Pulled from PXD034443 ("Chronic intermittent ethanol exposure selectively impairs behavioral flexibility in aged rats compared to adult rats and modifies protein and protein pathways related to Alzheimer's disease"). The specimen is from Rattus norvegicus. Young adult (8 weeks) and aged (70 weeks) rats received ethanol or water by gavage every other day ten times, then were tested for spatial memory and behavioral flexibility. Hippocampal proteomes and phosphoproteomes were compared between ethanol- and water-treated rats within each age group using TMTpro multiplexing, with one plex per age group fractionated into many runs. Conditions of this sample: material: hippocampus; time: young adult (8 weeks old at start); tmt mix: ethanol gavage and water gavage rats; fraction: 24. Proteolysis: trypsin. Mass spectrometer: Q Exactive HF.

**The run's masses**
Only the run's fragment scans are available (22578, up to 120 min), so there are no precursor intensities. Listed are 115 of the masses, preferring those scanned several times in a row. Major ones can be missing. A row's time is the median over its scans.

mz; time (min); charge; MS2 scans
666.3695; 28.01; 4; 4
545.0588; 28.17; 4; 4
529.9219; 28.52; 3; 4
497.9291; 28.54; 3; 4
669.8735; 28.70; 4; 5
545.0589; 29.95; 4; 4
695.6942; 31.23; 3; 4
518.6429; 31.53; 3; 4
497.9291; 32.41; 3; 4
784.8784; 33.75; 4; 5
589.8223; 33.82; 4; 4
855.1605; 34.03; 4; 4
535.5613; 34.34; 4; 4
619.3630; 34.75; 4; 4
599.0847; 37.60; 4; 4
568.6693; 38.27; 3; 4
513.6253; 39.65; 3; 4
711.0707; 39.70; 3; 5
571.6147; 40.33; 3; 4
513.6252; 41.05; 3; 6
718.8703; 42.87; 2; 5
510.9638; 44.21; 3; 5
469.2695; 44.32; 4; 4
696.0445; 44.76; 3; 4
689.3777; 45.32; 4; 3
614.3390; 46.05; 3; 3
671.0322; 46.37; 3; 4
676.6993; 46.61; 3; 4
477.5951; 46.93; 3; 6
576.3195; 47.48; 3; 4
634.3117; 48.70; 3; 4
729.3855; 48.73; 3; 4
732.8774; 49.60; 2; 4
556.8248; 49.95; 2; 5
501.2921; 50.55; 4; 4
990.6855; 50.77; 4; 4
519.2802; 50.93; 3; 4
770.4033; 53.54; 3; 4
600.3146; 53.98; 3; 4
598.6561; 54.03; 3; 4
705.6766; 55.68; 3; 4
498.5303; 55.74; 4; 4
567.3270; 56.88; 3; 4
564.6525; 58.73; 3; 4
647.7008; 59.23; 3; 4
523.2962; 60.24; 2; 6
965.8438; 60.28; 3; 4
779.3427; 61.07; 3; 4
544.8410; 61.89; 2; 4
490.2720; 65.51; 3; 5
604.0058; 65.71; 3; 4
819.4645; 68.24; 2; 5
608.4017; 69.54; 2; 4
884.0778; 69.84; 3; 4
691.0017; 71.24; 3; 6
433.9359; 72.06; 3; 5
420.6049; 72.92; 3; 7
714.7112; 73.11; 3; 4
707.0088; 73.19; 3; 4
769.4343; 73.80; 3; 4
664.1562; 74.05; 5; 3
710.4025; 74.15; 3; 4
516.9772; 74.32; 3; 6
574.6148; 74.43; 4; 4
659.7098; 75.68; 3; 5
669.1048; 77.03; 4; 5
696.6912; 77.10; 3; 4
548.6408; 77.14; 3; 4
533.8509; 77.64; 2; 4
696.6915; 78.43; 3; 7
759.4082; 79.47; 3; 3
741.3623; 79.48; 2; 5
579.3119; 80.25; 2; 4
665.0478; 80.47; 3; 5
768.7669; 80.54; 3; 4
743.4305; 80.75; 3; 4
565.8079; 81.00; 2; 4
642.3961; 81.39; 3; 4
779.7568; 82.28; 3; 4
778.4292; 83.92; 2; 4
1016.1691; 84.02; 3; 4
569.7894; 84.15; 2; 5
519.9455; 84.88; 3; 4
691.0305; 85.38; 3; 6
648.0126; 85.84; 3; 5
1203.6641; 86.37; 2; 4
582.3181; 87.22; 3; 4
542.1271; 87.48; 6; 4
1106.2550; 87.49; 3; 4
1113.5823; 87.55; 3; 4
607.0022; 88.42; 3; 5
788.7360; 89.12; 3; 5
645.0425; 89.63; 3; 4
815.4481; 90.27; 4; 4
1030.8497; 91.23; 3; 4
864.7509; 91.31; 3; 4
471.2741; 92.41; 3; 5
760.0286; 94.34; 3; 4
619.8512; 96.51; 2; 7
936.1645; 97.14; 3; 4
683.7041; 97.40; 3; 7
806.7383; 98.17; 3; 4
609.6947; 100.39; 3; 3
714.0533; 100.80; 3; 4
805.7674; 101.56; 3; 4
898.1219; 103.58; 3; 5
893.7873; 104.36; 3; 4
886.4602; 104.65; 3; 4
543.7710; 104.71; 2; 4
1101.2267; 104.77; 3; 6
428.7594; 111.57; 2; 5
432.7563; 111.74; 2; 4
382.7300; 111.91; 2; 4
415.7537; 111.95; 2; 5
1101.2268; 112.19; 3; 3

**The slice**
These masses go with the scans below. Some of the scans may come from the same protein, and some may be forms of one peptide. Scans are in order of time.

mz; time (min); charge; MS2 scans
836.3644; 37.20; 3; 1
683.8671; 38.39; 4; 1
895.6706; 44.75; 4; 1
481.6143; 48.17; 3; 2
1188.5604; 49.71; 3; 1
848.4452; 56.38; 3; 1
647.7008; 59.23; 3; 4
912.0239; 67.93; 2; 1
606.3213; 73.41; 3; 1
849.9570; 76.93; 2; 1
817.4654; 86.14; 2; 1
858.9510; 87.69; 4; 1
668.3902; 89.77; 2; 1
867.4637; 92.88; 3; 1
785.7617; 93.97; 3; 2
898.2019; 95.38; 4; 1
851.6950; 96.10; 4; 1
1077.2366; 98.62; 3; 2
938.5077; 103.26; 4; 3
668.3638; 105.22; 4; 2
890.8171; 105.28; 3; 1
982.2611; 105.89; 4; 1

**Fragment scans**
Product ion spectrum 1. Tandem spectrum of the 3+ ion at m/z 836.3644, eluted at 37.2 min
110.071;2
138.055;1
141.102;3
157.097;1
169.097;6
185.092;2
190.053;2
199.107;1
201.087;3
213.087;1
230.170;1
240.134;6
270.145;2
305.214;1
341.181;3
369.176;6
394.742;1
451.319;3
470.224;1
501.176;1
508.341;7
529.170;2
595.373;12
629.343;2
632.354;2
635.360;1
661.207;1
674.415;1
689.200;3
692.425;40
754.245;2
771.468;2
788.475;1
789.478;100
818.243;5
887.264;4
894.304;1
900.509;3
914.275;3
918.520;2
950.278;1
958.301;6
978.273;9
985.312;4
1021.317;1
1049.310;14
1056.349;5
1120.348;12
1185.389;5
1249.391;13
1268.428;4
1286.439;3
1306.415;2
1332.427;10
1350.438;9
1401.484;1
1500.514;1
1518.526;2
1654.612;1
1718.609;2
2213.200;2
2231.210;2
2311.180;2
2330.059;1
Fragment assignments: Imm-H at 110.071 | PA-CO internal at 141.102 | PS-CO internal at 157.097 | PA internal at 169.097 | PS internal at 185.092 | b1 at 190.053 | TP internal at 199.107 | AE internal at 201.087 | PAA internal at 240.134 | TPA internal at 270.145 | tag ion at 305.214 | TPAA internal at 341.181 | PAAE internal at 369.176 | y1 at 451.319 | a4 at 501.176 | y2 at 508.341 | b4 at 529.170 | y3 at 595.373 | a5 at 661.207 | y4-H2O at 674.415 | b5 at 689.200 | y4 at 692.425 | b6-CH4SO at 754.245 | y5-H2O at 771.468 | y5 at 789.478 | b6 at 818.243 | y6-H2O at 900.509 | b7-CH4SO at 914.275 | y6 at 918.520 | a7 at 950.278 | b7 at 978.273 | b8-CH4SO at 985.312 | a8 at 1021.317 | b8 at 1049.310 | b9-CH4SO at 1056.349 | b9 at 1120.348 | b10-CH4SO at 1185.389 | b10 at 1249.391 | b11-CH4SO at 1286.439 | b11-H2O at 1332.427 | b11 at 1350.438 | b13-H2O at 1500.514 | b13 at 1518.526 | b15-CH4SO at 1654.612 | b15 at 1718.609
Peptide: (ac)-M(ox)DSHC(cam)EC(cam)AAETPAAEPPSGK(tmtpro)
Estimated confidence: 0.99
Alternatives: none found

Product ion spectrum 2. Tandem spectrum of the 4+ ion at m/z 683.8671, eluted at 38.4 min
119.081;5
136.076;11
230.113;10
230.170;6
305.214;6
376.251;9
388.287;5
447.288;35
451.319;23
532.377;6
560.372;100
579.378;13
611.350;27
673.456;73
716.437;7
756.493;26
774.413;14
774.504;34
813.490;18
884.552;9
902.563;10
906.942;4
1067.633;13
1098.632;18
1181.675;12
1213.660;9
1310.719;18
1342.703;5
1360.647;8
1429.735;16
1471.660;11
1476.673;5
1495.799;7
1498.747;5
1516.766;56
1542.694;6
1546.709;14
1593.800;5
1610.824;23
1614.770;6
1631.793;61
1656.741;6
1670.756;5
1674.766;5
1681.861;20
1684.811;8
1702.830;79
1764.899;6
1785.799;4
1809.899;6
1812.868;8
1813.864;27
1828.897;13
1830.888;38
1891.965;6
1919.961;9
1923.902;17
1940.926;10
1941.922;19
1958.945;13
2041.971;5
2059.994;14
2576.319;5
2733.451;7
Fragment assignments: TQ internal at 230.113 | tag ion at 305.214 | b1 at 376.251 | b2 at 447.288 | y1 at 451.319 | a3 at 532.377 | b3 at 560.372 | y2 at 579.378 | b4 at 673.456 | y3 at 716.437 | b5-H2O at 756.493 | b5 at 774.504 | y4 at 813.490 | b6-H2O at 884.552 | b6 at 902.563 | y13-H2O^2 at 906.942 | y6 at 1098.632 | y7 at 1213.660 | y8 at 1342.703 | y9 at 1429.735 | y10-H2O at 1498.747 | y10 at 1516.766 | y11-NH3 at 1614.770 | y11 at 1631.793 | y12-H2O at 1684.811 | y12 at 1702.830 | y13-H2O at 1812.868 | y13-NH3 at 1813.864 | y13 at 1830.888 | a15 at 1891.965 | b15 at 1919.961 | y14-H2O at 1940.926 | y14-NH3 at 1941.922 | y14 at 1958.945 | y15-H2O at 2041.971 | y15 at 2059.994
Peptide: (tmtpro)-AALLTQQADSSEDREPHQK(tmtpro)
Estimated confidence: 0.99
Alternatives: none found
Likely co-fragmented peptide: (tmtpro)-SENK(tmtpro)NEGQDAMM(ox)YC(cam)K(tmtpro) [z=4] - y2 at 611.350 | y3 at 774.413 | b4 at 1067.633 | b5 at 1181.675 | b6 at 1310.719 | b8 at 1495.799 | b9 at 1610.824 | b10 at 1681.861

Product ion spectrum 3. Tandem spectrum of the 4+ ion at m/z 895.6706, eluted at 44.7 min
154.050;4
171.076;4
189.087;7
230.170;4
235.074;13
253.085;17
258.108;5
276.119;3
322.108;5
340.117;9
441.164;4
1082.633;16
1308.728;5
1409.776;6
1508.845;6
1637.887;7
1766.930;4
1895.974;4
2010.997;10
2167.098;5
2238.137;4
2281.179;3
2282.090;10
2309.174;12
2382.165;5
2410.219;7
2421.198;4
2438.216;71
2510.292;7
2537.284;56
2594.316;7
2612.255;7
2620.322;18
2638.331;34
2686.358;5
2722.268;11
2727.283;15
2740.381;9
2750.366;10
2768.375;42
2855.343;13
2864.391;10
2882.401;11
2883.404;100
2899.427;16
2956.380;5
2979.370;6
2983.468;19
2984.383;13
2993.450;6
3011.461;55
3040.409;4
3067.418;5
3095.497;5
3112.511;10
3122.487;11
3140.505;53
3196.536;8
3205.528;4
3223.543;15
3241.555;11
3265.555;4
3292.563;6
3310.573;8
Fragment assignments: y2-CH4SO at 189.087 | y2-H2O at 235.074 | y2 at 253.085 | QE internal at 258.108 | y3-CH4SO at 276.119 | y3-H2O at 322.108 | y3 at 340.117 | y4 at 441.164 | b4 at 1082.633 | b6 at 1308.728 | b7 at 1409.776 | b8 at 1508.845 | b9 at 1637.887 | b10 at 1766.930 | b11 at 1895.974 | b12 at 2010.997 | b13 at 2167.098 | b14 at 2238.137 | a15 at 2281.179 | b15 at 2309.174 | a16 at 2410.219 | b16-NH3 at 2421.198 | b16 at 2438.216 | b17 at 2537.284 | b18-H2O at 2620.322 | b18 at 2638.331 | b19-NH3 at 2750.366 | b20-H2O at 2864.391 | b20 at 2882.401 | b21-NH3 at 2993.450 | b22-NH3 at 3122.487 | b23-NH3 at 3223.543 | b24-NH3 at 3310.573
Peptide: (tmtpro)-SEEK(tmtpro)PETVEEEDRAAEVTEDQETSM(ox)S
Estimated confidence: 0.99
Alternatives: none found

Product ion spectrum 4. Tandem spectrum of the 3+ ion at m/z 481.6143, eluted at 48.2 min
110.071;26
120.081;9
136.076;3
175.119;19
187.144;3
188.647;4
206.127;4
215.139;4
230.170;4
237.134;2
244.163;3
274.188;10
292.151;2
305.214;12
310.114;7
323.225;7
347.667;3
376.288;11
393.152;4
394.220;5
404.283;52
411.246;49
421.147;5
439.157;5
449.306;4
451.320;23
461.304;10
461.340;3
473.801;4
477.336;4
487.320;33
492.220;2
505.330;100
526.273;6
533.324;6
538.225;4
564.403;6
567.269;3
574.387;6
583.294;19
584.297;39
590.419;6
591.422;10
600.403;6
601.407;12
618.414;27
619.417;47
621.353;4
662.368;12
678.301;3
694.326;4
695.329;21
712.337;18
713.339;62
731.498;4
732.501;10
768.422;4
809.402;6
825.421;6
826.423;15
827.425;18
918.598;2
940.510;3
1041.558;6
Fragment assignments: Imm-H at 110.071 | y1 at 175.119 | TL-CO internal at 187.144 | y3^2 at 206.127 | TL internal at 215.139 | HV internal at 237.134 | y2 at 274.188 | y5^2 at 292.151 | tag ion at 305.214 | GDH internal at 310.114 | y6-H2O^2 at 347.667 | a1 at 376.288 | y3-NH3 at 394.220 | b1 at 404.283 | y3 at 411.246 | EGDH internal at 439.157 | a2 at 477.336 | b2-H2O at 487.320 | b2 at 505.330 | y4 at 526.273 | y5 at 583.294 | a3 at 590.419 | b3-H2O at 600.403 | b3 at 618.414 | y6-H2O at 694.326 | y6 at 712.337 | b4 at 731.498 | y7 at 825.421
Peptide: (tmtpro)-VTLLEGDHVR
Estimated confidence: 0.99
Alternatives: none found

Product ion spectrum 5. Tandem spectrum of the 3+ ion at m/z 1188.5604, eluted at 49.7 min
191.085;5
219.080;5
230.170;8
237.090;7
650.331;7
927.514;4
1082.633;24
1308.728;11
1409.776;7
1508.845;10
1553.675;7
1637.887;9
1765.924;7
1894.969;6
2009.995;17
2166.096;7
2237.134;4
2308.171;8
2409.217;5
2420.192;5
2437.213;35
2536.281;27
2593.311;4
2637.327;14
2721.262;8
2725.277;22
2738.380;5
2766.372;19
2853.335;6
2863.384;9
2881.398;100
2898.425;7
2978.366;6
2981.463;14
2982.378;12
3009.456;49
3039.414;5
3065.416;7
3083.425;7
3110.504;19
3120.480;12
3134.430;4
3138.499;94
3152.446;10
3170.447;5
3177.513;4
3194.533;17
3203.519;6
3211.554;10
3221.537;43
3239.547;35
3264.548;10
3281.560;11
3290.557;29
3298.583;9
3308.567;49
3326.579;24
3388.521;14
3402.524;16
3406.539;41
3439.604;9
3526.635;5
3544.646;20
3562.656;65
Relative to scan 3, this peptide measures about 15.99 Da lighter. Recurring here: that scan's b4, b6, b7, b8 and b9. Moved by the same mass: that scan's y2 to 237.090.
Fragment assignments: y2-H2O at 219.080 | y2 at 237.090 | b3 at 650.331 | b4 at 1082.633 | b6 at 1308.728 | b7 at 1409.776 | b8 at 1508.845 | y14 at 1553.675 | b9 at 1637.887 | b16-H2O at 2420.192
Peptide: (tmtpro)-SEEK(tmtpro)PETVEEEDRAAEVTEDQETSMS
Estimated confidence: 0.90
Alternatives: none found

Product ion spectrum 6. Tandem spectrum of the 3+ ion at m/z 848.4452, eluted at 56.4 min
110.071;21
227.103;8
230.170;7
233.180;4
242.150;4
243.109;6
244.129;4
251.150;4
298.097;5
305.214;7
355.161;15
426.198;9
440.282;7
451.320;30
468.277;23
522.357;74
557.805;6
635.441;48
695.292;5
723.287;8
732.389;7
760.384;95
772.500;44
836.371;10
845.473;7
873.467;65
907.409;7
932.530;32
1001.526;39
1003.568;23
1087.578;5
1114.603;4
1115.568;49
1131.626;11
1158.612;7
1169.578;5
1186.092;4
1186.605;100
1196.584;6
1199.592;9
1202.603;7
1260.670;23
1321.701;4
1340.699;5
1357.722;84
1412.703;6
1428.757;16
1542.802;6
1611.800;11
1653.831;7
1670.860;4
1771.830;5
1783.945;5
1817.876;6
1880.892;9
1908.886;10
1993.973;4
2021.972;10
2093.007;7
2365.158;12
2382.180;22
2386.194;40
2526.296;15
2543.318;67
Fragment assignments: Imm-H at 110.071 | PE internal at 227.103 | IQ internal at 242.150 | QN internal at 243.109 | HL internal at 251.150 | C(cam)H internal at 298.097 | tag ion at 305.214 | PEQ internal at 355.161 | APEQ internal at 426.198 | a1 at 440.282 | y1 at 451.320 | b1 at 468.277 | y2 at 522.357 | y7-NH3^2 at 557.805 | y3 at 635.441 | PEQAC(cam)H internal at 723.287 | a3 at 732.389 | b3 at 760.384 | y4 at 772.500 | a4 at 845.473 | b4 at 873.467 | y5 at 932.530 | b5 at 1001.526 | y6 at 1003.568 | a6 at 1087.578 | y7-NH3 at 1114.603 | b6 at 1115.568 | y7 at 1131.626 | a7 at 1158.612 | b7-NH3 at 1169.578 | b7 at 1186.605 | y8 at 1260.670 | y9-NH3 at 1340.699 | y9 at 1357.722 | b9 at 1412.703 | y10 at 1428.757 | y11 at 1542.802 | b11 at 1611.800 | y12-NH3 at 1653.831 | y12 at 1670.860 | b12 at 1771.830 | y13 at 1783.945 | a13 at 1880.892 | b13 at 1908.886 | a14 at 1993.973 | b14 at 2021.972 | b15 at 2093.007 | prec at 2543.318
Peptide: (tmtpro)-YYEIQNAPEQAC(cam)HLAK(tmtpro)
Estimated confidence: 0.99
Alternatives: none found

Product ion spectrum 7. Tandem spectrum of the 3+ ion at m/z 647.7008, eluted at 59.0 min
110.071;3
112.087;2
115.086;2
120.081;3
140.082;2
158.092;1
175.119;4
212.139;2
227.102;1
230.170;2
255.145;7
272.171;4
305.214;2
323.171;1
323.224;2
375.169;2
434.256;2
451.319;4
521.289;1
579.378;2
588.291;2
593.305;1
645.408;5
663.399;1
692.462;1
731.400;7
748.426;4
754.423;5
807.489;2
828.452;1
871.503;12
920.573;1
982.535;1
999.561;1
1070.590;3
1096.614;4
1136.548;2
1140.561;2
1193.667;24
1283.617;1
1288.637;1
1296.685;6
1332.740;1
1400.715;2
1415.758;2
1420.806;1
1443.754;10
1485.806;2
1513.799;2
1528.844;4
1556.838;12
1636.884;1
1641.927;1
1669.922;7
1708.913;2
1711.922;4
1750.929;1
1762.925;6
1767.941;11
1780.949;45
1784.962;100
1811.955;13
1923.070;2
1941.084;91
Fragment assignments: Imm-R-NH3 at 112.087 | Imm-F at 120.081 | y1-NH3 at 158.092 | y1 at 175.119 | y2-NH3 at 255.145 | y2 at 272.171 | tag ion at 305.214 | PPQ internal at 323.171 | b1 at 434.256 | b2 at 521.289 | y5 at 645.408 | b4-NH3 at 731.400 | b4 at 748.426 | y13^2 at 754.423 | b5-NH3 at 828.452 | y7 at 871.503 | y8-NH3 at 982.535 | y8 at 999.561 | b7 at 1070.590 | y9 at 1096.614 | y10 at 1193.667 | b9 at 1296.685 | y11-NH3 at 1332.740 | a10 at 1415.758 | y12 at 1420.806 | b10 at 1443.754 | a11 at 1528.844 | b11 at 1556.838 | a12 at 1641.927 | b12 at 1669.922 | prec at 1941.084
Peptide: (tmtpro)-ESARPPQPEFLLPR
Estimated confidence: 0.99
Alternatives: none found

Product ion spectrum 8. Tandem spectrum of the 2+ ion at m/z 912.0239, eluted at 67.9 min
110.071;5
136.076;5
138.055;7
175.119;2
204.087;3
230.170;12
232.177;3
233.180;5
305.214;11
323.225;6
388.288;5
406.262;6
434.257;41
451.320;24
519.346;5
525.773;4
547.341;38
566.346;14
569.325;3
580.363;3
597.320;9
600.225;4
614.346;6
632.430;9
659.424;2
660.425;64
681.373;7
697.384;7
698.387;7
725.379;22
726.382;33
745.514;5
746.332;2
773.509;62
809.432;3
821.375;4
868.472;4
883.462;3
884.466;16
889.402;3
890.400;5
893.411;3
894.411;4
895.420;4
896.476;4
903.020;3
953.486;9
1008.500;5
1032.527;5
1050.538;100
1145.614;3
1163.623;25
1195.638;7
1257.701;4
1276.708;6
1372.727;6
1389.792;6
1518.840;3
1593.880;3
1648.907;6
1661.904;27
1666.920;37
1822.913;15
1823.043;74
Fragment assignments: tag ion at 305.214 | a1 at 406.262 | b1 at 434.257 | y1 at 451.320 | a2 at 519.346 | y7^2 at 525.773 | b2 at 547.341 | y2 at 566.346 | PGSQDD internal at 600.225 | a3 at 632.430 | b3 at 660.425 | y3 at 681.373 | a4 at 745.514 | b4 at 773.509 | y4 at 809.432 | prec-H2O^2 at 903.020 | y6 at 953.486 | y7-H2O at 1032.527 | y7 at 1050.538 | y8-H2O at 1145.614 | y8 at 1163.623 | b9 at 1257.701 | y9 at 1276.708 | b10 at 1372.727 | y10 at 1389.792 | prec at 1823.043
Peptide: (tmtpro)-ELILPGSQDDK(tmtpro)
Estimated confidence: 0.99
Alternatives: none found

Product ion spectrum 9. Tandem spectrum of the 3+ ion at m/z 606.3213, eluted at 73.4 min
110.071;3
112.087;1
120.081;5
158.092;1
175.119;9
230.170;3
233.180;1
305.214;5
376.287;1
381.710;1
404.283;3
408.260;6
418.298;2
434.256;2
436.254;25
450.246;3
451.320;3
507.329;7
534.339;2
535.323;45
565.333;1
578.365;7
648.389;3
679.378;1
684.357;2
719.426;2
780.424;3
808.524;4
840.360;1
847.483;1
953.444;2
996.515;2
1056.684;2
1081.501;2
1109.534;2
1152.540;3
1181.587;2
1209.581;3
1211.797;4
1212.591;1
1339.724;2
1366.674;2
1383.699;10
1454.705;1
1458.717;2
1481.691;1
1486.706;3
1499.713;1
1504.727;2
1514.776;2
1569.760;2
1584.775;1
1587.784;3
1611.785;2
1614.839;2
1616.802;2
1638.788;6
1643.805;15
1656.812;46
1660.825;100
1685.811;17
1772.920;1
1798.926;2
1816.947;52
Fragment assignments: Imm-R-NH3 at 112.087 | Imm-F at 120.081 | y1-NH3 at 158.092 | y1 at 175.119 | tag ion at 305.214 | b1 at 434.256 | y3 at 450.246 | b3 at 648.389 | b4 at 719.426 | y6-NH3 at 840.360 | b5 at 847.483 | y7-NH3 at 953.444 | y8-NH3 at 1081.501 | y9-NH3 at 1152.540 | y11-NH3 at 1366.674 | y11 at 1383.699 | b10 at 1514.776 | prec at 1816.947
Peptide: (tmtpro)-ETLAQLQQEFQR with a sodium ion in place of a proton (+21.982 Da) (unlocalised)
Estimated confidence: 0.40
Alternatives: none of these (prob. 0.60)

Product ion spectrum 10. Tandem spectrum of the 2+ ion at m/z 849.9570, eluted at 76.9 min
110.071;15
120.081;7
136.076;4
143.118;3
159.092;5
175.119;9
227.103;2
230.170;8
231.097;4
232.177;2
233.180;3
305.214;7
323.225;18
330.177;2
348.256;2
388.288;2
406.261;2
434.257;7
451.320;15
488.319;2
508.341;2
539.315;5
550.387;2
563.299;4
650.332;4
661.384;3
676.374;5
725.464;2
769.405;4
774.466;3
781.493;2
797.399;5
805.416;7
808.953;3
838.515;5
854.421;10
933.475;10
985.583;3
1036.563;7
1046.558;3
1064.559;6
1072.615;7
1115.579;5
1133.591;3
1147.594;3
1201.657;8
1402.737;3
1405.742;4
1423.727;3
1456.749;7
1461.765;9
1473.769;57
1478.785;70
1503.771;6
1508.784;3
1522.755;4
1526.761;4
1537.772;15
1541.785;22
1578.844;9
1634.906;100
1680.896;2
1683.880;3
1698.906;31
Fragment assignments: Imm-F at 120.081 | y1 at 175.119 | tag ion at 305.214 | a1 at 406.261 | b1 at 434.257 | y4 at 488.319 | b2 at 563.299 | b3 at 650.332 | a4 at 769.405 | y7-CH4SO at 781.493 | b4 at 797.399 | y8-CH4SO at 838.515 | b5 at 854.421 | y9-CH4SO at 985.583 | a7 at 1036.563 | b7 at 1064.559 | y10-CH4SO at 1072.615 | b8-CH4SO at 1147.594 | y11-CH4SO at 1201.657 | prec at 1698.906
Peptide: (tmtpro)-EESFGPIM(ox)IISR
Estimated confidence: 0.90
Alternatives: none found

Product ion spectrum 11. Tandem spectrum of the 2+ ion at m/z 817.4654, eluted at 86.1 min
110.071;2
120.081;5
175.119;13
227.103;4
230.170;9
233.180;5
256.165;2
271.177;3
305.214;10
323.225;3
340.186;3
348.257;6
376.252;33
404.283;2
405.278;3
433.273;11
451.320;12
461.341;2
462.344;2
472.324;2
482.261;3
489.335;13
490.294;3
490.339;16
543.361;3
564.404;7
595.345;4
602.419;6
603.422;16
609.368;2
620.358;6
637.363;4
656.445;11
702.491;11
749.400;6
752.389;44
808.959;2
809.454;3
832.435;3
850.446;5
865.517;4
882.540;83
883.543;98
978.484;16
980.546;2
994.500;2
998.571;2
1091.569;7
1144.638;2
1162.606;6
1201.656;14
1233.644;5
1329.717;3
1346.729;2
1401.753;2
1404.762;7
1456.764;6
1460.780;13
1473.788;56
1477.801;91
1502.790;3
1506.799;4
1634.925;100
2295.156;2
Fragment assignments: Imm-F at 120.081 | y1 at 175.119 | IAA internal at 256.165 | y2-NH3 at 271.177 | tag ion at 305.214 | PEI internal at 340.186 | a1 at 405.278 | b1 at 433.273 | y4 at 472.324 | PEIAA internal at 482.261 | b2 at 490.294 | y5 at 543.361 | PEIAAL internal at 595.345 | a3 at 609.368 | b3 at 637.363 | y6 at 656.445 | b4 at 752.389 | prec-NH3^2 at 808.959 | prec-NH3^2 13C at 809.454 | y8-NH3 at 865.517 | y8 at 882.540 | b6 at 978.484 | y9-NH3 at 980.546 | b7 at 1091.569 | y10 at 1144.638 | b8 at 1162.606 | y11 at 1201.656 | b9 at 1233.644 | b10 at 1346.729
Peptide: (tmtpro)-QGFDPEIAALIR
Estimated confidence: 0.99
Alternatives: none found

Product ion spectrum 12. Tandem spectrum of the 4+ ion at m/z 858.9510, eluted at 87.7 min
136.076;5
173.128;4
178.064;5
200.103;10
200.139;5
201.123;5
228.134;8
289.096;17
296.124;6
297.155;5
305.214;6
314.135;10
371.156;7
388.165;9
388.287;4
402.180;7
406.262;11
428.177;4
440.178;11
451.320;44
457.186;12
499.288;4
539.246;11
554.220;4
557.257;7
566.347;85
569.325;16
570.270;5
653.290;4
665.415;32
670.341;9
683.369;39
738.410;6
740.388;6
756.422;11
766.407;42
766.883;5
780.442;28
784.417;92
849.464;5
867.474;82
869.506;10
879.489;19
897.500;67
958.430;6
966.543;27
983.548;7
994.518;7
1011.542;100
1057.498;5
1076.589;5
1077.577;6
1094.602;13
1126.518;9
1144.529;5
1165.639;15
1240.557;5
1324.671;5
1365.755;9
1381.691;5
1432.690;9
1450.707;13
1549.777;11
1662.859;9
Fragment assignments: Imm-Y at 136.076 | SL-CO internal at 173.128 | AQ internal at 200.103 | IN-CO internal at 200.139 | SL internal at 201.123 | IN internal at 228.134 | C(cam)Q internal at 289.096 | PTD-H2O internal at 296.124 | tag ion at 305.214 | PTD internal at 314.135 | PTDG internal at 371.156 | C(cam)QV internal at 388.165 | IC(cam)Q internal at 402.180 | b1 at 406.262 | NPTD internal at 428.177 | y1 at 451.320 | PTDGSV internal at 557.257 | y2 at 566.347 | b2 at 569.325 | y3 at 665.415 | b3 at 683.369 | a4 at 756.422 | b4-H2O at 766.407 | y4 at 780.442 | b4 at 784.417 | y5-H2O at 849.464 | y5 at 867.474 | a5 at 869.506 | b5-H2O at 879.489 | b5 at 897.500 | y6 at 966.543 | a6 at 983.548 | b6-NH3 at 994.518 | b6 at 1011.542 | y7-H2O at 1076.589 | y7-NH3 at 1077.577 | y7 at 1094.602 | y8 at 1165.639 | b9 at 1324.671 | y10 at 1365.755 | b10 at 1381.691 | b11-H2O at 1450.707 | b12-H2O at 1549.777 | b13-H2O at 1662.859
Peptide: (tmtpro)-TYNTINPTDGSVIC(cam)QVSLAQVSDVDK(tmtpro)
Estimated confidence: 0.99
Alternatives: none found

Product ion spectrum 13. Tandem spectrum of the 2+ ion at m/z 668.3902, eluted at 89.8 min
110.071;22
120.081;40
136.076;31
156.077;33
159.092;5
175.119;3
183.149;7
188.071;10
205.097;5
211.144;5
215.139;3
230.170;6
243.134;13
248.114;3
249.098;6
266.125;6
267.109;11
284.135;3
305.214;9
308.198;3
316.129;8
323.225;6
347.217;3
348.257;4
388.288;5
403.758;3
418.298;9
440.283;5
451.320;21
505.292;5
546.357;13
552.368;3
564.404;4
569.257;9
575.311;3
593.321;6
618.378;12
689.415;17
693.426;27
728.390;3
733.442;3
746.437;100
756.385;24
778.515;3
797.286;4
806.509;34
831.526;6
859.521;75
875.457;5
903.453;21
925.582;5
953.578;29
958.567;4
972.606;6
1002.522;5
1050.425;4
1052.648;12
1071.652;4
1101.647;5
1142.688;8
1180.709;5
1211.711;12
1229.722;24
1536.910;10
Fragment assignments: Imm-H at 110.071 | Imm-F at 120.081 | y1 at 156.077 | y2-H2O at 266.125 | y2-NH3 at 267.109 | y2 at 284.135 | tag ion at 305.214 | b1 at 418.298 | b2 at 546.357 | b3 at 693.426 | a4 at 778.515 | b4 at 806.509 | a5 at 925.582 | b5 at 953.578 | b6 at 1052.648 | b7 at 1180.709
Peptide: (tmtpro)-LQFLFVQH
Estimated confidence: 0.99
Alternatives: none found

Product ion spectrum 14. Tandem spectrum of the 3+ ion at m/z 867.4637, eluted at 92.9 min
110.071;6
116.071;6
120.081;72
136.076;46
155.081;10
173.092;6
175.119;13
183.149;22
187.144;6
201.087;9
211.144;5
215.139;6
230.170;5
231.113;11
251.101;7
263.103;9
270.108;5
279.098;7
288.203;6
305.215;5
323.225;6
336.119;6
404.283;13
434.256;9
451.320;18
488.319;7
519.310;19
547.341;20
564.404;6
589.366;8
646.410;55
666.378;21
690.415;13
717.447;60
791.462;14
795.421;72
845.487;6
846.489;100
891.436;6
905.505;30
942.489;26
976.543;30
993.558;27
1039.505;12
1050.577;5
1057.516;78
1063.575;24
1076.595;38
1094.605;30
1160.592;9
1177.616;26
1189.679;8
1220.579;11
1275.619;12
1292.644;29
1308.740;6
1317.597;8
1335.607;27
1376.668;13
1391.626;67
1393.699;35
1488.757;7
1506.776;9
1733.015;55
Fragment assignments: Imm-F at 120.081 | AE-CO internal at 173.092 | y1 at 175.119 | TL-CO internal at 187.144 | AE internal at 201.087 | TL internal at 215.139 | y2 at 288.203 | tag ion at 305.215 | b1 at 434.256 | y4 at 488.319 | b2 at 547.341 | y5 at 589.366 | b3 at 646.410 | y6 at 690.415 | b4 at 717.447 | y7 at 791.462 | b5 at 846.489 | y8 at 905.505 | y9 at 976.543 | b6 at 993.558 | y10 at 1063.575 | b7-H2O at 1076.595 | b7 at 1094.605 | y11-NH3 at 1160.592 | y11 at 1177.616 | b8-H2O at 1189.679 | y12-NH3 at 1275.619 | y12 at 1292.644 | b9 at 1308.740 | y13-NH3 at 1376.668 | y13 at 1393.699 | y14-H2O at 1488.757 | y14 at 1506.776
Peptide: (tmtpro)-ELVAEFTLTDNSANTTTSLLR
Estimated confidence: 0.99
Alternatives: none found

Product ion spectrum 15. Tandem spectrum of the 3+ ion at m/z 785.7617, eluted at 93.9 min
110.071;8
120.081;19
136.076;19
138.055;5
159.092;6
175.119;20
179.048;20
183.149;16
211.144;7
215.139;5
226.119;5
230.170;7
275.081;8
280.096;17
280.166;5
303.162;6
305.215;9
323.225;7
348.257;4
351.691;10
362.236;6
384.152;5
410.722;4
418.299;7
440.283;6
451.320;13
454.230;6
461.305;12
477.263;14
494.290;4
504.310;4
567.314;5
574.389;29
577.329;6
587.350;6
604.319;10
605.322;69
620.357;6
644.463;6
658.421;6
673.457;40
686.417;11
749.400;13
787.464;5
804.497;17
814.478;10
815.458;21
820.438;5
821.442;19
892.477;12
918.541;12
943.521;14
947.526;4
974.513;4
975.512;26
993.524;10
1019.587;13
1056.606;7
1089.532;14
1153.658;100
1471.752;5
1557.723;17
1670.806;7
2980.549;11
Fragment assignments: y1 at 175.119 | tag ion at 305.215 | b1 at 362.236 | DQPL internal at 454.230 | b2 at 477.263 | PIENI internal at 567.314 | y10^2 at 577.329 | y5 at 587.350 | b3 at 605.322 | a5 at 787.464 | y7 at 814.478 | b5 at 815.458 | y8 at 943.521 | y9 at 1056.606 | b7 at 1089.532 | y10 at 1153.658
Peptide: (tmtpro)-GDQPLC(cam)NIPIENILAVER
Estimated confidence: 0.99
Alternatives: none found

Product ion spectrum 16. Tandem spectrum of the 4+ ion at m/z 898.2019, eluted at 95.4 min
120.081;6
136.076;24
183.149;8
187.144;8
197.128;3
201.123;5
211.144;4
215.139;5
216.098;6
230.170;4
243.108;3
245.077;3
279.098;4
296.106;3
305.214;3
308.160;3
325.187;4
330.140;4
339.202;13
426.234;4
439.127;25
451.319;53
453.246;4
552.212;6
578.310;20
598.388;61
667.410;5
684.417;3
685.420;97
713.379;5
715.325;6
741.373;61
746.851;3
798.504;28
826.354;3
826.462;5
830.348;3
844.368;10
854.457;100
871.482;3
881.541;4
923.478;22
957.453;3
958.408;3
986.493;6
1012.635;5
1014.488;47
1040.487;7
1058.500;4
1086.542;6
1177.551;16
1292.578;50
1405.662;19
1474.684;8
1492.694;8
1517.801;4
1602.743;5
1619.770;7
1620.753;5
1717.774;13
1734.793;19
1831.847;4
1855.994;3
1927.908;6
Fragment assignments: Imm-F at 120.081 | Imm-Y at 136.076 | PI-CO internal at 183.149 | IT-CO internal at 187.144 | IT-H2O internal at 197.128 | LS internal at 201.123 | PI internal at 211.144 | IT internal at 215.139 | SQ internal at 216.098 | QN internal at 243.108 | DE internal at 245.077 | YD internal at 279.098 | tag ion at 305.214 | NPI internal at 325.187 | SQN internal at 330.140 | PIQ internal at 339.202 | PIQS internal at 426.234 | C(cam)YD internal at 439.127 | y1 at 451.319 | QNPI internal at 453.246 | LC(cam)YD internal at 552.212 | b3 at 578.310 | y2 at 598.388 | y3-H2O at 667.410 | y3 at 685.420 | a4 at 713.379 | b4 at 741.373 | y4 at 798.504 | a5 at 826.462 | b5 at 854.457 | y5-H2O at 881.541 | a6 at 986.493 | y6 at 1012.635 | b6 at 1014.488 | b7 at 1177.551 | b8 at 1292.578 | b9 at 1405.662 | b10-H2O at 1474.684 | b10 at 1492.694 | y11 at 1517.801 | b11-H2O at 1602.743 | b11 at 1620.753 | b12-NH3 at 1717.774 | b12 at 1734.793 | b13 at 1831.847 | y14 at 1855.994 | b14-NH3 at 1927.908
Peptide: (tmtpro)-GSEYLC(cam)YDLSQNPIQSSSDEITLSFK(tmtpro)
Estimated confidence: 0.99
Alternatives: none found

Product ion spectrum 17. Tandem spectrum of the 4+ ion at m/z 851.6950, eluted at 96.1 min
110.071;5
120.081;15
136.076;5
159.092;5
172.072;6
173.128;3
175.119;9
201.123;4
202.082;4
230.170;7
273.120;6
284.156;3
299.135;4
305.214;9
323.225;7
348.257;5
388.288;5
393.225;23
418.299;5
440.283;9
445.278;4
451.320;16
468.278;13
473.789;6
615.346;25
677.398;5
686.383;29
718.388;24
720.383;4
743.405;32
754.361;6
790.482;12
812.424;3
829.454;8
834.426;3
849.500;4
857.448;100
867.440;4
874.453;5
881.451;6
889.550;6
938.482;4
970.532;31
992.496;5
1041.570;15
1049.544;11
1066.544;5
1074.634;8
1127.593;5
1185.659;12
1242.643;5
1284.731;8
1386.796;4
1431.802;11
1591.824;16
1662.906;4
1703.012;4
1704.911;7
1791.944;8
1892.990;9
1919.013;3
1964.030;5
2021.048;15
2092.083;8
Fragment assignments: none
Peptide: unidentified

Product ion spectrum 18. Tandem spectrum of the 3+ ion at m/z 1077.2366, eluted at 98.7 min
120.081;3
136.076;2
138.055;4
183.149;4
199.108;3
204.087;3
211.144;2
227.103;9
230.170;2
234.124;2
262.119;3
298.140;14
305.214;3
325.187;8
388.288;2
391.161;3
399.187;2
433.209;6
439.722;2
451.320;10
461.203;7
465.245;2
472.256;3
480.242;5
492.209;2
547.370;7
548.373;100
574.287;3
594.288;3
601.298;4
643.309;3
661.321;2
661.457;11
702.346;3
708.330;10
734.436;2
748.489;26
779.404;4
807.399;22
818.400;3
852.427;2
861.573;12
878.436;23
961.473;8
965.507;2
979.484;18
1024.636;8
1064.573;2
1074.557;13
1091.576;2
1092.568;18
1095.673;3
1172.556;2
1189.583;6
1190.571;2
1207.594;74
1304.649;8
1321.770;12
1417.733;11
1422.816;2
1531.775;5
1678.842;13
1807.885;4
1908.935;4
Fragment assignments: Imm-F at 120.081 | Imm-Y at 136.076 | PI-CO internal at 183.149 | TP internal at 199.108 | PI internal at 211.144 | PE internal at 227.103 | NF-CO internal at 234.124 | NF internal at 262.119 | PEA internal at 298.140 | tag ion at 305.214 | PIN internal at 325.187 | NFE internal at 391.161 | TPEA internal at 399.187 | y1 at 451.320 | PEAY internal at 461.203 | b1 at 465.245 | PINF internal at 472.256 | NFET internal at 492.209 | y2 at 548.373 | PEAYI internal at 574.287 | b2 at 594.288 | PINFE internal at 601.298 | PEAYIS internal at 661.321 | y3 at 661.457 | PINFET internal at 702.346 | b3 at 708.330 | y4 at 748.489 | a4 at 779.404 | b4 at 807.399 | y5 at 861.573 | b5 at 878.436 | b6-H2O at 961.473 | b6 at 979.484 | y6 at 1024.636 | a7 at 1064.573 | b7-H2O at 1074.557 | b7 at 1092.568 | y7 at 1095.673 | b8-H2O at 1189.583 | b8-NH3 at 1190.571 | b8 at 1207.594 | b9 at 1304.649 | y9 at 1321.770 | b10 at 1417.733 | y10 at 1422.816 | b11 at 1531.775 | b12 at 1678.842 | b13 at 1807.885 | b14 at 1908.935
Peptide: (tmtpro)-C(cam)ENVATLDPINFETPEAYISLPK(tmtpro)
Estimated confidence: 0.99
Alternatives: none found

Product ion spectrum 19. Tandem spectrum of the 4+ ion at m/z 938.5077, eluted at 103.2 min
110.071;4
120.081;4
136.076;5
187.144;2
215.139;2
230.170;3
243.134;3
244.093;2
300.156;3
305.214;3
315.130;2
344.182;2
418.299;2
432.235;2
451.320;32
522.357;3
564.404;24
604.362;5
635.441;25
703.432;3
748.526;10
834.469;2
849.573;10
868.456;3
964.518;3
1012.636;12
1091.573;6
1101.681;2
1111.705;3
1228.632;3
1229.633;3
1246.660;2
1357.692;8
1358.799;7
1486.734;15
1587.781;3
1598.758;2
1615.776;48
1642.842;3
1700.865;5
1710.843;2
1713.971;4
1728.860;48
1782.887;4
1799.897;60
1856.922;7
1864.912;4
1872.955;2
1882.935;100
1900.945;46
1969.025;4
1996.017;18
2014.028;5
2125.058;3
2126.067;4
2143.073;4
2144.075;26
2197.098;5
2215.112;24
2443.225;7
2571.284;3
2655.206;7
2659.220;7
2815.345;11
Fragment assignments: Imm-H at 110.071 | Imm-Y at 136.076 | DAG internal at 244.093 | ALD internal at 300.156 | tag ion at 305.214 | DAGA internal at 315.130 | TIE internal at 344.182 | b1 at 418.299 | y1 at 451.320 | y2 at 564.404 | b3 at 604.362 | y3 at 635.441 | b4 at 703.432 | y4 at 748.526 | b5 at 834.469 | y5 at 849.573 | y6 at 1012.636 | b7 at 1091.573 | y7 at 1111.705 | b8 at 1228.632 | b8 13C at 1229.633 | b12-NH3 at 1710.843 | b15-NH3 at 1996.017 | b16-NH3 at 2125.058 | b16-NH3 13C at 2126.067
Peptide: (tmtpro)-LADVMEQHQEELATIEALDAGAVYTLALK(tmtpro)
Estimated confidence: 0.90
Alternatives: none found

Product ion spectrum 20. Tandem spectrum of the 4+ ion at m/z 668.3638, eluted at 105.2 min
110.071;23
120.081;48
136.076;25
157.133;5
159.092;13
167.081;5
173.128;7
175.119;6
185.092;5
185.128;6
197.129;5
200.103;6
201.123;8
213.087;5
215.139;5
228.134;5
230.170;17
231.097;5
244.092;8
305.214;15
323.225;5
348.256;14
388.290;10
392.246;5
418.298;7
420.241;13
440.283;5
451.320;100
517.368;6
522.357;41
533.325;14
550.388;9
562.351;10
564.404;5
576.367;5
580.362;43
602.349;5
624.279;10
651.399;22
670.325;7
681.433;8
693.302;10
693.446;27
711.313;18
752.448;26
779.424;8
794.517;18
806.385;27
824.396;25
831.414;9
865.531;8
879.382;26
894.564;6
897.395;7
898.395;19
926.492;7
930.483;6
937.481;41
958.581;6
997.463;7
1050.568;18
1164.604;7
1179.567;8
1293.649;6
Fragment assignments: Imm-H at 110.071 | LA-CO internal at 157.133 | SL-CO internal at 173.128 | LA internal at 185.128 | IT-H2O internal at 197.129 | AQ internal at 200.103 | SL internal at 201.123 | TE-H2O internal at 213.087 | IT internal at 215.139 | LN internal at 228.134 | TE internal at 231.097 | NE internal at 244.092 | tag ion at 305.214 | y1 at 451.320 | y2 at 522.357 | b5 at 624.279 | y3 at 651.399 | b6-H2O at 693.302 | b6 at 711.313 | y4 at 752.448 | b7-H2O at 806.385 | b7 at 824.396 | y5 at 865.531 | b8 at 937.481 | b9 at 1050.568 | b10 at 1164.604 | b11 at 1293.649
Peptide: (ac)-MELAHSLLLNEEALAQITEAK(tmtpro)
Estimated confidence: 0.99
Alternatives: none found

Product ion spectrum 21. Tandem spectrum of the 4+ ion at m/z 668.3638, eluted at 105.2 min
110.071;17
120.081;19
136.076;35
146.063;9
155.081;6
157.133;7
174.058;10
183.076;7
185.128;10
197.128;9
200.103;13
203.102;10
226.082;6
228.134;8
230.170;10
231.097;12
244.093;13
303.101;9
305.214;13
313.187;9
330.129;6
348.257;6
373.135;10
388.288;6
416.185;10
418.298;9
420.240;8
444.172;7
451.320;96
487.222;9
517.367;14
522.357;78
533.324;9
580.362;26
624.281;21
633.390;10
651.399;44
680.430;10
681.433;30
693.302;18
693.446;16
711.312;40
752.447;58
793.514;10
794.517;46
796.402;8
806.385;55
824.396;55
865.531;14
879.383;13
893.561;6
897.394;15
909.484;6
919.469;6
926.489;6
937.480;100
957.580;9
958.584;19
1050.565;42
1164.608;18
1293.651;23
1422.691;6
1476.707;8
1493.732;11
Same precursor as scan 20 and at about the same time. The peaks in common include that scan's b9, b10, b11, y1, y2, y3, y4 and y5.
Fragment assignments: Imm-H at 110.071 | a1 at 146.063 | LA-CO internal at 157.133 | b1 at 174.058 | LA internal at 185.128 | AQ internal at 200.103 | TE-CO internal at 203.102 | NE-H2O internal at 226.082 | LN internal at 228.134 | TE internal at 231.097 | NE internal at 244.093 | b2 at 303.101 | tag ion at 305.214 | LAQ internal at 313.187 | EEA internal at 330.129 | NEE internal at 373.135 | b3 at 416.185 | NEEA internal at 444.172 | y1 at 451.320 | b4 at 487.222 | y2 at 522.357 | b5 at 624.281 | y3-H2O at 633.390 | y3 at 651.399 | b6-H2O at 693.302 | b6 at 711.312 | y4 at 752.447 | a7 at 796.402 | b7-H2O at 806.385 | b7 at 824.396 | y5 at 865.531 | a8 at 909.484 | b8-H2O at 919.469 | b8 at 937.480 | b9 at 1050.565 | b10 at 1164.608 | b11 at 1293.651 | b12 at 1422.691 | b13-NH3 at 1476.707 | b13 at 1493.732
Peptide: (ac)-MELAHSLLLNEEALAQITEAK(tmtpro)
Estimated confidence: 0.99
Alternatives: none found

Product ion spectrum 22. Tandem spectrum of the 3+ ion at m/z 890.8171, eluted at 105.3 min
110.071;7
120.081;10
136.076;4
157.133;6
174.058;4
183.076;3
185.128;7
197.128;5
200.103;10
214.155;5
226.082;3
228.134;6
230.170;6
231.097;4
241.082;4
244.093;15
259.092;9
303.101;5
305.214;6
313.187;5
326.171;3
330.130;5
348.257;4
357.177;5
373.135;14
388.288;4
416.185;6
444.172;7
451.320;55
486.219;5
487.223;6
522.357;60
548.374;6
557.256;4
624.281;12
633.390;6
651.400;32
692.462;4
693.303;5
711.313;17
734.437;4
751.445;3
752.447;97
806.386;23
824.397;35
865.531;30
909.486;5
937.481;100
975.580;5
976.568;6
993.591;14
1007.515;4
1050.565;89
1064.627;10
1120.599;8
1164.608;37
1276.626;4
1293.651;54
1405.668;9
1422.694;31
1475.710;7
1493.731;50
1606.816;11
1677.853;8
The same neutral mass as scan 20, in a different charge state and at about the same time. The peaks in common include that scan's b9, b10, b11, y1, y2, y3, y4 and y5.
Fragment assignments: Imm-H at 110.071 | LA-CO internal at 157.133 | b1 at 174.058 | LA internal at 185.128 | AQ internal at 200.103 | NE-H2O internal at 226.082 | LN internal at 228.134 | TE internal at 231.097 | EE-H2O internal at 241.082 | NE internal at 244.093 | EE internal at 259.092 | b2 at 303.101 | tag ion at 305.214 | LAQ internal at 313.187 | EEA internal at 330.130 | LNE internal at 357.177 | NEE internal at 373.135 | b3 at 416.185 | NEEA internal at 444.172 | y1 at 451.320 | LNEE internal at 486.219 | b4 at 487.223 | y2 at 522.357 | b5 at 624.281 | y3-H2O at 633.390 | y3 at 651.400 | b6-H2O at 693.303 | b6 at 711.313 | y4-H2O at 734.437 | y4 at 752.447 | b7-H2O at 806.386 | b7 at 824.397 | y5 at 865.531 | a8 at 909.486 | b8 at 937.481 | y6-H2O at 975.580 | y6-NH3 at 976.568 | y6 at 993.591 | b9 at 1050.565 | y7 at 1064.627 | b10 at 1164.608 | b11-NH3 at 1276.626 | b11 at 1293.651 | b12-NH3 at 1405.668 | b12 at 1422.694 | b13-H2O at 1475.710 | b13 at 1493.731 | b14 at 1606.816 | b15 at 1677.853
Peptide: (ac)-MELAHSLLLNEEALAQITEAK(tmtpro)
Estimated confidence: 0.99
Alternatives: none found

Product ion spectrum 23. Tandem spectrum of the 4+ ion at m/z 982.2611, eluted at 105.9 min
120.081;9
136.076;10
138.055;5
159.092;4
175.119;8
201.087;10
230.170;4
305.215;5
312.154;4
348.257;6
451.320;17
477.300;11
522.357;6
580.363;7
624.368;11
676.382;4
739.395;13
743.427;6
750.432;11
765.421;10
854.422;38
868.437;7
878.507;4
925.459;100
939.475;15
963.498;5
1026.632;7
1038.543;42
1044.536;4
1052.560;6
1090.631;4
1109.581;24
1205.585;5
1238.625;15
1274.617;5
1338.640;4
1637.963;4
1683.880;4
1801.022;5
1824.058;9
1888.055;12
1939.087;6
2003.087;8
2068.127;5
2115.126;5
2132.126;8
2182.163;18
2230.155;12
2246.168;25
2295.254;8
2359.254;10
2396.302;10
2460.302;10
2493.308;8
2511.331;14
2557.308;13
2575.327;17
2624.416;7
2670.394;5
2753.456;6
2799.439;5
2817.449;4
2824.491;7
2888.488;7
Fragment assignments: Imm-F at 120.081 | Imm-Y at 136.076 | y1 at 175.119 | AE internal at 201.087 | tag ion at 305.215 | b2 at 477.300 | b3 at 624.368 | y5 at 676.382 | b4 at 739.395 | b5 at 854.422 | b6 at 925.459 | y22^3 at 963.498 | y9-CH4SO at 1026.632 | b7 at 1038.543 | y9 at 1090.631 | b8 at 1109.581 | b9 at 1238.625 | y11 at 1637.963 | y12 at 1801.022 | y13-CH4SO at 1824.058 | y13 at 1888.055 | y14-CH4SO at 1939.087 | y14 at 2003.087 | y15-CH4SO at 2068.127 | y15 at 2132.126 | y16-CH4SO at 2182.163 | y16 at 2246.168 | y17-CH4SO at 2295.254 | y17 at 2359.254 | y18-CH4SO at 2396.302 | y18 at 2460.302 | y19-CH4SO at 2511.331 | y19-H2O at 2557.308 | y19 at 2575.327 | y20-CH4SO at 2624.416 | y20-H2O at 2670.394 | y21-CH4SO at 2753.456 | y21-H2O at 2799.439 | y21 at 2817.449 | y22-CH4SO at 2824.491 | y22 at 2888.488
Peptide: (tmtpro)-TAFDDAIAELDTLNEDSYK(tmtpro)DSTLIM(ox)QLLR
Estimated confidence: 0.99
Alternatives: none found

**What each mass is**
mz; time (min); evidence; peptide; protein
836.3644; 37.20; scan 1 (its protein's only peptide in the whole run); (ac)-M(ox)DSHC(cam)EC(cam)AAETPAAEPPSGK(tmtpro); Amer2 (rests on one peptide)
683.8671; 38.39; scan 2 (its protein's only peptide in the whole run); (tmtpro)-AALLTQQADSSEDREPHQK(tmtpro); Elac2 (rests on one peptide)
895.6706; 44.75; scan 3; (tmtpro)-SEEK(tmtpro)PETVEEEDRAAEVTEDQETSM(ox)S; Atcay
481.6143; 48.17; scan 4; (tmtpro)-VTLLEGDHVR; Csde1
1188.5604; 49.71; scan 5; (tmtpro)-SEEK(tmtpro)PETVEEEDRAAEVTEDQETSMS; Atcay
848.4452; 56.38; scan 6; (tmtpro)-YYEIQNAPEQAC(cam)HLAK(tmtpro); Ywhag
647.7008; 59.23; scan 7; (tmtpro)-ESARPPQPEFLLPR; Atcay
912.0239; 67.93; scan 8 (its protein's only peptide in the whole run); (tmtpro)-ELILPGSQDDK(tmtpro); Panx2 (rests on one peptide)
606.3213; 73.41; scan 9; (tmtpro)-ETLAQLQQEFQR and a sodium ion in place of a proton (+21.982 Da), position not fixed by the fragments (only a guess); Pfdn6, if the peptide is right
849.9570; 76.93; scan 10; (tmtpro)-EESFGPIM(ox)IISR; Aldh1l1
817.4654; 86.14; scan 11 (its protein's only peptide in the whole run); (tmtpro)-QGFDPEIAALIR; Tmem178b (rests on one peptide)
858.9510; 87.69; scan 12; (tmtpro)-TYNTINPTDGSVIC(cam)QVSLAQVSDVDK(tmtpro); Aldh1l1
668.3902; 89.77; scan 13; (tmtpro)-LQFLFVQH; Elfn2
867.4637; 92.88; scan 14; (tmtpro)-ELVAEFTLTDNSANTTTSLLR; Heatr5b
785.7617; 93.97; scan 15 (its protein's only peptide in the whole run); (tmtpro)-GDQPLC(cam)NIPIENILAVER; Rasa3 (rests on one peptide)
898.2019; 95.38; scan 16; (tmtpro)-GSEYLC(cam)YDLSQNPIQSSSDEITLSFK(tmtpro); a variant or close relative of Nrxn3
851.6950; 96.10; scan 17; unassigned; -
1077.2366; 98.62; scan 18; (tmtpro)-C(cam)ENVATLDPINFETPEAYISLPK(tmtpro); Nrxn3
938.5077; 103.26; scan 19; (tmtpro)-LADVMEQHQEELATIEALDAGAVYTLALK(tmtpro); Aldh1l1
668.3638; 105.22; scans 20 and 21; (ac)-MELAHSLLLNEEALAQITEAK(tmtpro); Heatr5b
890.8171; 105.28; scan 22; (ac)-MELAHSLLLNEEALAQITEAK(tmtpro); Heatr5b
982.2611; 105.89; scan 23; (tmtpro)-TAFDDAIAELDTLNEDSYK(tmtpro)DSTLIM(ox)QLLR; Ywhag

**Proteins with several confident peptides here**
- Scans 3, 5 and 7: 2 peptides of Caytaxin (Atcay, Q1M168). These scans cover residues 333-372 of its 372 residues.
- Scans 6 and 23: 2 peptides of 14-3-3 protein gamma (Ywhag, P61983). These scans cover residues 183-227 of its 247 residues.
- Scans 10, 12 and 19: 3 peptides of Cytosolic 10-formyltetrahydrofolate dehydrogenase (Aldh1l1, P28037). These scans cover residues 438-463, 492-520 and 803-814 of its 902 residues.
- Scans 14, 20, 21 and 22: 2 peptides of HEAT repeat containing 5B (Heatr5b, A0ABK0LGW6). These scans cover residues 9-29 and 703-723 of its 2078 residues.
- Scans 16 and 18: 2 peptides of Neurexin-3 (Nrxn3, Q07310) or of its close relatives.